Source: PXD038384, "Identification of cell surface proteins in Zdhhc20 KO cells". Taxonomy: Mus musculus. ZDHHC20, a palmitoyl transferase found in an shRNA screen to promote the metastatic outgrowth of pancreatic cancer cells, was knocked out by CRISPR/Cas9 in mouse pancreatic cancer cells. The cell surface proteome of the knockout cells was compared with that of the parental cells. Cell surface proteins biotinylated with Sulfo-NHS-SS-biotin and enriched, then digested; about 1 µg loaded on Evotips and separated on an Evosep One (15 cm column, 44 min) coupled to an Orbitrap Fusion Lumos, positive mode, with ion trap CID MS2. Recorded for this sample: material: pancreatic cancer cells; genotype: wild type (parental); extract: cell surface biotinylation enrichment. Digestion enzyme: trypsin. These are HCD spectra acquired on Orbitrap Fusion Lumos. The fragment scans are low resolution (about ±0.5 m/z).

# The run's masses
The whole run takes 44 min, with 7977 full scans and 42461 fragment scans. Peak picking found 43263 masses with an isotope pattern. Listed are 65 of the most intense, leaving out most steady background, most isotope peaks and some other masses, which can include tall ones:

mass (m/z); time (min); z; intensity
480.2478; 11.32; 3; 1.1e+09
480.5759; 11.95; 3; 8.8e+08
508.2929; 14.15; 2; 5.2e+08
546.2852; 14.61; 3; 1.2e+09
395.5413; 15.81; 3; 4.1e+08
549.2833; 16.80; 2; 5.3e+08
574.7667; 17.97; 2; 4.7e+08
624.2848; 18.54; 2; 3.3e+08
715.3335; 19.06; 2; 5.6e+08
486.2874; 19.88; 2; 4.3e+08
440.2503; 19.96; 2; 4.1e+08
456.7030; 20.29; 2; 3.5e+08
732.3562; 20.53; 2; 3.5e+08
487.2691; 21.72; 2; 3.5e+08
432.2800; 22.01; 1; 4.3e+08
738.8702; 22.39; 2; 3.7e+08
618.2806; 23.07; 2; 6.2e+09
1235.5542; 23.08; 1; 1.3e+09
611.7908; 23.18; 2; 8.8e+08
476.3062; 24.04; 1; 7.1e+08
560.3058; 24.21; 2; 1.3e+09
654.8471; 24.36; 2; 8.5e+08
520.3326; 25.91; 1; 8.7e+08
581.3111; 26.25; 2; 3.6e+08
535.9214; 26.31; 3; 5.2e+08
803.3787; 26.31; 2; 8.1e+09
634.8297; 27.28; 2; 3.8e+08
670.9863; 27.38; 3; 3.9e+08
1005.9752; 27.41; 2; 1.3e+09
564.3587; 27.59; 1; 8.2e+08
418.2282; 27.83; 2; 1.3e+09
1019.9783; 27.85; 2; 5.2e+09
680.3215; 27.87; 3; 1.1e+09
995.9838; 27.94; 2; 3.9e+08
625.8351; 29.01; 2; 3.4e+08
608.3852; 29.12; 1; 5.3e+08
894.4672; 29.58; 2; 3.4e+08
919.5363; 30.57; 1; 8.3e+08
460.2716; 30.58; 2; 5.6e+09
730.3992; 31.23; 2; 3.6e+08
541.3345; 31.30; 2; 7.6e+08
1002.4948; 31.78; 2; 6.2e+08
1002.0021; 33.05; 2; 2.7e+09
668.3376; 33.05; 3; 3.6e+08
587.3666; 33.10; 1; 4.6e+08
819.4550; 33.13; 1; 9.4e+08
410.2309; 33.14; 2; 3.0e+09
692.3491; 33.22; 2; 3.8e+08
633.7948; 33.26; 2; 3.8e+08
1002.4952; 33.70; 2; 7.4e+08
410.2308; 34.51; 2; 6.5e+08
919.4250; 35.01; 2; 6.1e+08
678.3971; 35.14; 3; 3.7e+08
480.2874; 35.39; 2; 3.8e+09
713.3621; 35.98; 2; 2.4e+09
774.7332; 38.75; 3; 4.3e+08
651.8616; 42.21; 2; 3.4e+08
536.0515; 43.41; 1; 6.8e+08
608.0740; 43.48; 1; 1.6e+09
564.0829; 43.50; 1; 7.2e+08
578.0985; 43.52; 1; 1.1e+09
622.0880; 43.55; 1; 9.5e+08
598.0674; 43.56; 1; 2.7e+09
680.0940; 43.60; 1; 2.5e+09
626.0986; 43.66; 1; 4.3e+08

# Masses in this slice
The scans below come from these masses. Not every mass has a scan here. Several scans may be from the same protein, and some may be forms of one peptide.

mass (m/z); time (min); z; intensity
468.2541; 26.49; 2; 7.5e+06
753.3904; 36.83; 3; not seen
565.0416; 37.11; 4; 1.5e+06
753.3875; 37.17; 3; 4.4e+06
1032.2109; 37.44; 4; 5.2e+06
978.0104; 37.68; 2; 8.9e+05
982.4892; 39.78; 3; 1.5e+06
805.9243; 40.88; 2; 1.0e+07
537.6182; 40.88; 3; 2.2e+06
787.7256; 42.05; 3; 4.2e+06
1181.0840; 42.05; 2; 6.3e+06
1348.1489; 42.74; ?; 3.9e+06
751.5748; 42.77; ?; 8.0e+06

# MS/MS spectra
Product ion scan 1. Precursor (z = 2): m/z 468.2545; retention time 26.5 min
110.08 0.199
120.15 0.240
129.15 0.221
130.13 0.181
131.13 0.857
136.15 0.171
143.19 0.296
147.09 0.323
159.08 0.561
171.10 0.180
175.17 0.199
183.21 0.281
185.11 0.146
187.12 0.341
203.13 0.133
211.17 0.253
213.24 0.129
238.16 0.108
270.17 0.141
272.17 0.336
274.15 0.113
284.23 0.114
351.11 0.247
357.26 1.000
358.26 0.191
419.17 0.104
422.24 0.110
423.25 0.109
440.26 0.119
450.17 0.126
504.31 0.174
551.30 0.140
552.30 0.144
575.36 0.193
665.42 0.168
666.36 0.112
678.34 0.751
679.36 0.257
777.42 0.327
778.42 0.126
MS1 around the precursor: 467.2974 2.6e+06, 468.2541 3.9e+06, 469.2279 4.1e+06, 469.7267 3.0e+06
Peak assignments: 147.09 is y1 | 357.26 is y3 | 504.31 is y4 | 575.36 is y5 | 678.34 is y6 | 777.42 is y7 | 159.08 is b2 | 129.15 is y1-H2O | 131.13 is a2 | 551.30 is a6 | 120.15 is F immonium | 358.26 is y3 iso1 | 679.36 is y6 iso1 | 778.42 is y7 iso1
Proposed sequence: SAVCAFPIK
Certainty: very high

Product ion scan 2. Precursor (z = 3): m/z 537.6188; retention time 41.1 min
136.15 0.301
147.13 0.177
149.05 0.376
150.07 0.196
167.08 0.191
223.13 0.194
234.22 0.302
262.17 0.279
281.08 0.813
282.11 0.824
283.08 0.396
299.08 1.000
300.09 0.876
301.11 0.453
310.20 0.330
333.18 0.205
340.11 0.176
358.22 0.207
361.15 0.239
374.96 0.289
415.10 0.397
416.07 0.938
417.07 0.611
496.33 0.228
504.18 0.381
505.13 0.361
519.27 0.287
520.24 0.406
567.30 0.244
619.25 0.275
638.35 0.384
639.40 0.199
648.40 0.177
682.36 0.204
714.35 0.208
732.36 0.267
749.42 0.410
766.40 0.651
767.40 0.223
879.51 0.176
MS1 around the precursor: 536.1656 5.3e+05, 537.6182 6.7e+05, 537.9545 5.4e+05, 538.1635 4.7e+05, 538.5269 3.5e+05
Peak assignments: 147.13 is y1 | 234.22 is y2 | 333.18 is y3 | 167.08 is y3^2 | 496.33 is y4 | 567.30 is y5 | 638.35 is y6 | 766.40 is y7 | 879.51 is y8 | 358.22 is b3 | 619.25 is b5 | 732.36 is b6 | 340.11 is b3-H2O | 714.35 is b6-H2O | 136.15 is Y immonium | 639.40 is y6 iso1 | 767.40 is y7 iso1
Proposed sequence: EEVFNILQAAYVSK
Certainty: very high

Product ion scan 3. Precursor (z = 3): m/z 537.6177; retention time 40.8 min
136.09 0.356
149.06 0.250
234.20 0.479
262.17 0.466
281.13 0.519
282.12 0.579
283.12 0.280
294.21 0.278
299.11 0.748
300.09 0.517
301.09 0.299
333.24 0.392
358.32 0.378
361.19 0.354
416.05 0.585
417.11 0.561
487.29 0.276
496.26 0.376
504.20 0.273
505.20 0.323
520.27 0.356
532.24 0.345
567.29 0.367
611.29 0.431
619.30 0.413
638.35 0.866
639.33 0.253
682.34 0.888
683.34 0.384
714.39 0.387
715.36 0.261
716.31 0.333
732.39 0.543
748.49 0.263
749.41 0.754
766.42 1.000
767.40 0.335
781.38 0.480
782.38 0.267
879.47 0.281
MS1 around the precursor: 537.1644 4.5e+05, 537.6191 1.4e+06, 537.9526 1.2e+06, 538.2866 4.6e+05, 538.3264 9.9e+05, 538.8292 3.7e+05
Same precursor as scan 2 and at about the same time. Recurring here: that scan's b6, y2, y3, y4, y5, y6, y7 and y8.
Peak assignments: 234.20 is y2 | 333.24 is y3 | 496.26 is y4 | 567.29 is y5 | 638.35 is y6 | 766.42 is y7 | 879.47 is y8 | 358.32 is b3 | 505.20 is b4 | 619.30 is b5 | 732.39 is b6 | 748.49 is y7-H2O | 714.39 is b6-H2O | 487.29 is b4-H2O or b8^2 | 136.09 is Y immonium | 639.33 is y6 iso1 | 767.40 is y7 iso1
Proposed sequence: EEVFNILQAAYVSK
Certainty: very high

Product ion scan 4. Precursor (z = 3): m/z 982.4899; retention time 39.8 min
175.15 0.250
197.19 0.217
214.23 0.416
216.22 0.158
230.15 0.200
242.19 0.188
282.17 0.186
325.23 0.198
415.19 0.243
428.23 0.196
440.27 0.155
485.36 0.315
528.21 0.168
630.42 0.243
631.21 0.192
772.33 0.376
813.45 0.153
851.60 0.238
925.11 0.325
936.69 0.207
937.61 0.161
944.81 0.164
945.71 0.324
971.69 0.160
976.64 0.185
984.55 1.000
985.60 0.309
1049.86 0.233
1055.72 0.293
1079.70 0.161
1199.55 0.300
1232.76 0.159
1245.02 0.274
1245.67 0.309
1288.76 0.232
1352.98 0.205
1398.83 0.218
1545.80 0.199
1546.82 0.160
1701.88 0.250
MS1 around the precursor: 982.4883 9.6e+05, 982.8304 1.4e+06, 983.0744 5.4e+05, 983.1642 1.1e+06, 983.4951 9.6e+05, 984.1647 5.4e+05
Peak assignments: 175.15 is y1 | 485.36 is y4 | 772.33 is y7 | 1199.55 is y11 | 1398.83 is y13 | 1545.80 is y14 | 1701.88 is y16 | 851.60 is y16^2 | 925.11 is y17^2 | 1245.02 is y23^2 | 1288.76 is y24^2 | 1352.98 is y26^2 | 242.19 is b2 | 282.17 is b3-NH3 | 440.27 is b5-NH3 | 214.23 is a2 | 984.55 is y9 or b10 | 976.64 is prec-H2O^3 | 1546.82 is y14 iso1
Proposed sequence: QIGASPSDDILFGVFAQSKPDSAEPVNR
Certainty: high

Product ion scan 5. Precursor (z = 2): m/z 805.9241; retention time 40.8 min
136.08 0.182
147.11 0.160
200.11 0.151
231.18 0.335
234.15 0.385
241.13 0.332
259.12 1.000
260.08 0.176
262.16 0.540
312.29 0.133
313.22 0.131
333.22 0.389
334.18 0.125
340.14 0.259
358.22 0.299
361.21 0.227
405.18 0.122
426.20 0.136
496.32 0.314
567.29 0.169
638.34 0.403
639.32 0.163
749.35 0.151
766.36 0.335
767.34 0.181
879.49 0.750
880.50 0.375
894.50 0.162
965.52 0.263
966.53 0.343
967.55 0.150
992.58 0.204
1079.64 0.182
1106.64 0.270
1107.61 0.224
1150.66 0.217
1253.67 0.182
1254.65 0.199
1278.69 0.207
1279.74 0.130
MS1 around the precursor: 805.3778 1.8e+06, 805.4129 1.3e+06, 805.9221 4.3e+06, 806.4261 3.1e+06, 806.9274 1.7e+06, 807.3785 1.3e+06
The same neutral mass as scan 2, at another charge and at about the same time. Recurring here: that scan's y1, y2, y3, y4, y5, y6, y7 and y8.
Peak assignments: 147.11 is y1 | 234.15 is y2 | 333.22 is y3 | 496.32 is y4 | 567.29 is y5 | 638.34 is y6 | 766.36 is y7 | 879.49 is y8 | 992.58 is y9 | 1106.64 is y10 | 1253.67 is y11 | 259.12 is b2 | 358.22 is b3 | 1278.69 is b11 | 749.35 is y7-NH3 | 241.13 is b2-H2O | 340.14 is b3-H2O | 231.18 is a2 | 136.08 is Y immonium | 639.32 is y6 iso1 | 767.34 is y7 iso1 | 880.50 is y8 iso1 | 1107.61 is y10 iso1 | 1279.74 is b11 iso1
Proposed sequence: EEVFNILQAAYVSK
Certainty: very high

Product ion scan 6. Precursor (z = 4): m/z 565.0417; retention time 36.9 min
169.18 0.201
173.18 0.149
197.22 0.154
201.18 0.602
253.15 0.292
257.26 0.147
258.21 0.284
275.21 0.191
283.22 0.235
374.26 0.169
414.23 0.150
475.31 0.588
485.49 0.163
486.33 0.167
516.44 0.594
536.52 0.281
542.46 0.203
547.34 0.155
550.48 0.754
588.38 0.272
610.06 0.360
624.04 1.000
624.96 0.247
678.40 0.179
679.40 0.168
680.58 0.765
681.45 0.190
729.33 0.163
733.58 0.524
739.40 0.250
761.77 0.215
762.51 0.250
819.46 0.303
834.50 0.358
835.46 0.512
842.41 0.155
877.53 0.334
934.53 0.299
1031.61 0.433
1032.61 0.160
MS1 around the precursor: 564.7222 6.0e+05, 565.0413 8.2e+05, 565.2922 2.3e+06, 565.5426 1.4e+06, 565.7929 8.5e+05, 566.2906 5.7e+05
Peak assignments: 275.21 is y2 | 374.26 is y3 | 475.31 is y4 | 588.38 is y5 | 414.23 is b3 | 485.49 is b4 | 550.48 is b9^2 | 624.04 is b10^2 | 680.58 is b11^2 | 761.77 is b12^2 | 835.46 is b13^2 | 257.26 is y2-H2O | 258.21 is y2-NH3
Proposed sequence: YIHAFESNHFIYFLTVQK
Certainty: very high

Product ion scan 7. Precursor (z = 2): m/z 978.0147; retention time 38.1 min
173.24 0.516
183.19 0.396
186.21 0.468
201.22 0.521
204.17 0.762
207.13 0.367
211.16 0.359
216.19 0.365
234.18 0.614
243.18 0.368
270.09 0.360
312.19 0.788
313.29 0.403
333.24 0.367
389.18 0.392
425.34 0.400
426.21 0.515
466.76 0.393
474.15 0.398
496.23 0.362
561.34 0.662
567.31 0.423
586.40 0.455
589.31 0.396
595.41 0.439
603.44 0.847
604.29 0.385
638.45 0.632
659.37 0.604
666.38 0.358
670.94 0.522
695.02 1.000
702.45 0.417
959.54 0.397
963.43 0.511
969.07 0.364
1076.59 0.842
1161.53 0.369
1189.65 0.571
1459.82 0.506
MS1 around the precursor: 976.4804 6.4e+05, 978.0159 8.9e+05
Compared with scan 2, this peptide measures about 344.18 Da heavier. Shared peaks include scan 2's y2, y3, y4, y5 and y6. Moved by the same mass: scan 2's b3 to 702.45 (b6 here), b5 to 963.43 (b8 here), b6 to 1076.59 (b9 here).
Peak assignments: 234.18 is y2 | 333.24 is y3 | 496.23 is y4 | 567.31 is y5 | 638.45 is y6 | 474.15 is b4 | 603.44 is b5 | 702.45 is b6 | 963.43 is b8 | 1076.59 is b9 | 1189.65 is b10 | 695.02 is b12^2 | 1459.82 is b13 | 969.07 is prec-H2O^2 | 604.29 is b5 iso1
Proposed sequence: STREEVFNILQAAYVSK
Certainty: very high

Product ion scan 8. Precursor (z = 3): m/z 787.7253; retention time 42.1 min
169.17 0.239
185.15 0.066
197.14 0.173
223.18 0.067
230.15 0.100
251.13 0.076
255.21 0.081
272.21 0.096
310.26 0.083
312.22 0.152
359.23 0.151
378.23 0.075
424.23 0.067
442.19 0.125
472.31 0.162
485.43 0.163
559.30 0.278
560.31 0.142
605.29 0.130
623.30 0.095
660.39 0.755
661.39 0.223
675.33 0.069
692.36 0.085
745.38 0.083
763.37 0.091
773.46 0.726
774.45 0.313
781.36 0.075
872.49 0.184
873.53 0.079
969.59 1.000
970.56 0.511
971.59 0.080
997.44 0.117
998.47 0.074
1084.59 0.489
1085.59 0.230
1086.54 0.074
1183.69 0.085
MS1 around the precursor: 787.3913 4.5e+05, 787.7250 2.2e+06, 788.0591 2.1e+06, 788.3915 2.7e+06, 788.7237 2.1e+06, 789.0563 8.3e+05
Peak assignments: 272.21 is y2 | 359.23 is y3 | 472.31 is y4 | 559.30 is y5 | 660.39 is y6 | 773.46 is y7 | 872.49 is y8 | 969.59 is y9 | 485.43 is y9^2 | 1084.59 is y10 | 1183.69 is y11 | 623.30 is b5 | 312.22 is b5^2 | 781.36 is b7 | 745.38 is b13^2 | 255.21 is y2-NH3 | 442.19 is b4-H2O | 605.29 is b5-H2O | 692.36 is b6-H2O | 763.37 is b7-H2O | 997.44 is b9-H2O | 661.39 is y6 iso1 | 774.45 is y7 iso1 | 873.53 is y8 iso1 | 970.56 is y9 iso1 | 1085.59 is y10 iso1
Proposed sequence: ETTQYSAFSYVDPVITSISPR
Certainty: very high

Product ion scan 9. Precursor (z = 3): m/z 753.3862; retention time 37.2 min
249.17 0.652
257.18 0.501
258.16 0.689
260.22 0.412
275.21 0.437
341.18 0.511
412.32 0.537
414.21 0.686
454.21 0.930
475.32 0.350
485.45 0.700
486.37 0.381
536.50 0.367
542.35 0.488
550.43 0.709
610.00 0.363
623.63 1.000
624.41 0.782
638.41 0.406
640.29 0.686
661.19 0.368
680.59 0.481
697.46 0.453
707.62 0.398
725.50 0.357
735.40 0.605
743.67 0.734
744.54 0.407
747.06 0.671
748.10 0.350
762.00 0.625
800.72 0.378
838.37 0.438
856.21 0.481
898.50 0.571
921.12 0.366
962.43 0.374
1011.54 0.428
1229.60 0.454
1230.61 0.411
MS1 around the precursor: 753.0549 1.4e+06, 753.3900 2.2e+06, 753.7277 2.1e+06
Peak assignments: 275.21 is y2 | 475.32 is y4 | 735.40 is y6 | 898.50 is y7 | 1011.54 is y8 | 661.19 is y16^3 | 414.21 is b3 | 962.43 is b8 | 550.43 is b9^2 | 680.59 is b11^2 | 454.21 is b11^3 | 762.00 is b12^2 | 257.18 is y2-H2O | 249.17 is a2 | 747.06 is prec-H2O^3
Proposed sequence: YIHAFESNHFIYFLTVQK via the M+1 peak
Certainty: very high

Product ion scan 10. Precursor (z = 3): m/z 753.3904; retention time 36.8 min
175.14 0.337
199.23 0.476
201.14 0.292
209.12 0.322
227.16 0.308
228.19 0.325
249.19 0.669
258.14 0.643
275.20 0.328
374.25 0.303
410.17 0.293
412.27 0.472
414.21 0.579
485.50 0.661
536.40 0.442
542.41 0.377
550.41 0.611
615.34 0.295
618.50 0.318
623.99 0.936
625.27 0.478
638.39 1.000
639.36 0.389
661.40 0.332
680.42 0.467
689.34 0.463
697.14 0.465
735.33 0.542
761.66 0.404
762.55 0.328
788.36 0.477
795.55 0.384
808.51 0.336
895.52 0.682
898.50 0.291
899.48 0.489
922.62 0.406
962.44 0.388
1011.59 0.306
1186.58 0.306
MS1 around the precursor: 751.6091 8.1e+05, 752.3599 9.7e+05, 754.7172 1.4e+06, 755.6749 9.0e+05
Peak assignments: 275.20 is y2 | 374.25 is y3 | 735.33 is y6 | 898.50 is y7 | 1011.59 is y8 | 922.62 is y15^2 | 661.40 is y16^3 | 414.21 is b3 | 962.44 is b8 | 550.41 is b9^2 | 623.99 is b10^2 | 680.42 is b11^2 | 410.17 is b10-H2O^3 | 249.19 is a2
Proposed sequence: YIHAFESNHFIYFLTVQK via the M+1 peak
Certainty: very high

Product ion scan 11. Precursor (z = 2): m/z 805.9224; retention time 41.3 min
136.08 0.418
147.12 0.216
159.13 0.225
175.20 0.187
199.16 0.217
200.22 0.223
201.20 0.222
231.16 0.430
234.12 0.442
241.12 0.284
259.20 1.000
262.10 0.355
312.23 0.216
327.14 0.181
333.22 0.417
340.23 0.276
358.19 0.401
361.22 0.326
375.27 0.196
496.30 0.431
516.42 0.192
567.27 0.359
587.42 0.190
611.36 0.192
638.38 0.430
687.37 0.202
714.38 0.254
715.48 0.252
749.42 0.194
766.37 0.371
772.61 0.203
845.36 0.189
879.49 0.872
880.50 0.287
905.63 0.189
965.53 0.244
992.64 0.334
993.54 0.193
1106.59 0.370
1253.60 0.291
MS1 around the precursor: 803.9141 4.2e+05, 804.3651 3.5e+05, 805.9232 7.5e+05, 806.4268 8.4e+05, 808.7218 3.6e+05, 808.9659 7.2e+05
The same neutral mass as scan 3, in a different charge state and at about the same time. The peaks in common include that scan's b3, y2, y3, y4, y5, y6, y7 and y8.
Peak assignments: 147.12 is y1 | 234.12 is y2 | 333.22 is y3 | 496.30 is y4 | 567.27 is y5 | 638.38 is y6 | 766.37 is y7 | 879.49 is y8 | 992.64 is y9 | 1106.59 is y10 | 1253.60 is y11 | 259.20 is b2 | 358.19 is b3 | 845.36 is b7 | 749.42 is y7-NH3 | 241.12 is b2-H2O | 340.23 is b3-H2O | 714.38 is b6-H2O | 231.16 is a2 | 136.08 is Y immonium | 880.50 is y8 iso1 | 993.54 is y9 iso1
Proposed sequence: EEVFNILQAAYVSK
Certainty: very high

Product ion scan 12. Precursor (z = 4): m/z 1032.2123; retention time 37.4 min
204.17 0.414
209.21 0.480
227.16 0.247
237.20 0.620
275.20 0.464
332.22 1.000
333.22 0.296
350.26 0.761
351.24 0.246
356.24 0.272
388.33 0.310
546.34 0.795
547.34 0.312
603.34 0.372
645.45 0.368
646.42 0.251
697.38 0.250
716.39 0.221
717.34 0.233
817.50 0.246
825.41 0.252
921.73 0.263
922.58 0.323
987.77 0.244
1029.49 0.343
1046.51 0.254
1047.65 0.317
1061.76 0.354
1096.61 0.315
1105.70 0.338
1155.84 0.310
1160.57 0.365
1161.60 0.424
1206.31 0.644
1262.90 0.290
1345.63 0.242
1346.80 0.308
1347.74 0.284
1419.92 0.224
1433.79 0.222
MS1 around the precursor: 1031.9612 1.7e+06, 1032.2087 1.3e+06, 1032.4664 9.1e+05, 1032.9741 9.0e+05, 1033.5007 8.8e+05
Peak assignments: 275.20 is y3 | 388.33 is y4 | 546.34 is y6 | 645.45 is y7 | 1262.90 is y24^2 | 1419.92 is y27^2 | 237.20 is b2 | 350.26 is b3 | 1046.51 is b10 | 987.77 is b18^2 | 1346.80 is b24^2 | 332.22 is b3-H2O | 1029.49 is b10-NH3 | 209.21 is a2 | 351.24 is b3 iso1 | 547.34 is y6 iso1
Proposed sequence: HVLPPDNSADIQSEVHCMFSPEEESGQCPDCVVSALGAK
Certainty: high

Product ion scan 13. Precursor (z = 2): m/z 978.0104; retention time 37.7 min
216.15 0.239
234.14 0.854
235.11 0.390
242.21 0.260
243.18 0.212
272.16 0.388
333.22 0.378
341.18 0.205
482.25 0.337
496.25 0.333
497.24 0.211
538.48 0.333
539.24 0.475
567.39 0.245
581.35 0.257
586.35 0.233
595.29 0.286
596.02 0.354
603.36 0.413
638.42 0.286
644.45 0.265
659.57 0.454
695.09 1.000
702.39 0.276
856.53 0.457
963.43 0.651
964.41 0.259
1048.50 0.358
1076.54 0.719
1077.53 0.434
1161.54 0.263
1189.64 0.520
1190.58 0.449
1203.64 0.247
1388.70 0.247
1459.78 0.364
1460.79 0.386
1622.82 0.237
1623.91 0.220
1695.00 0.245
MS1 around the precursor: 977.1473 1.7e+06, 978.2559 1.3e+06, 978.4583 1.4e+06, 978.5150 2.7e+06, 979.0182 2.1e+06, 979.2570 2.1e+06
The same precursor as scan 7 and at about the same time. Shared peaks include that scan's b10, b12^2, b13, y2, y3, y4, y5 and y6.
Peak assignments: 234.14 is y2 | 333.22 is y3 | 496.25 is y4 | 567.39 is y5 | 638.42 is y6 | 603.36 is b5 | 702.39 is b6 | 963.43 is b8 | 482.25 is b8^2 | 1076.54 is b9 | 539.24 is b9^2 | 1189.64 is b10 | 595.29 is b10^2 | 659.57 is b11^2 | 1388.70 is b12 | 695.09 is b12^2 | 1459.78 is b13 | 1622.82 is b14 | 216.15 is y2-H2O | 586.35 is b5-NH3 | 1161.54 is a10 | 964.41 is b8 iso1 | 1077.53 is b9 iso1 | 1190.58 is b10 iso1 | 1460.79 is b13 iso1 | 1623.91 is b14 iso1
Proposed sequence: STREEVFNILQAAYVSK
Certainty: high

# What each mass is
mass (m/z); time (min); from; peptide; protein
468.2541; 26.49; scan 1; SAVCAFPIK; Met
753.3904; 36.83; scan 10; YIHAFESNHFIYFLTVQK via the M+1 peak; Met
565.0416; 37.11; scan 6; YIHAFESNHFIYFLTVQK; Met
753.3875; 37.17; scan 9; YIHAFESNHFIYFLTVQK via the M+1 peak; Met
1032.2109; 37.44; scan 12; HVLPPDNSADIQSEVHCMFSPEEESGQCPDCVVSALGAK; Met
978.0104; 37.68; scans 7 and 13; STREEVFNILQAAYVSK; Met
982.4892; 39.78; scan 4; QIGASPSDDILFGVFAQSKPDSAEPVNR; Met
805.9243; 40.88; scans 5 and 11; EEVFNILQAAYVSK; Met
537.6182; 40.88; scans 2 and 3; EEVFNILQAAYVSK; Met
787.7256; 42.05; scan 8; ETTQYSAFSYVDPVITSISPR; Met
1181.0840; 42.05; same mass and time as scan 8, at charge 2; ETTQYSAFSYVDPVITSISPR; Met
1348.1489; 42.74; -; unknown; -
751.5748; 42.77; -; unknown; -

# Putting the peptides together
- Scans 1, 2, 3, 4, 5, 6, 7, 8, 9, 10, 11, 12 and 13: 7 peptides of Hepatocyte growth factor receptor (Met, P16056). These scans cover residues 144-182, 248-265, 307-323, 331-367 and 644-664 of its 1379 residues.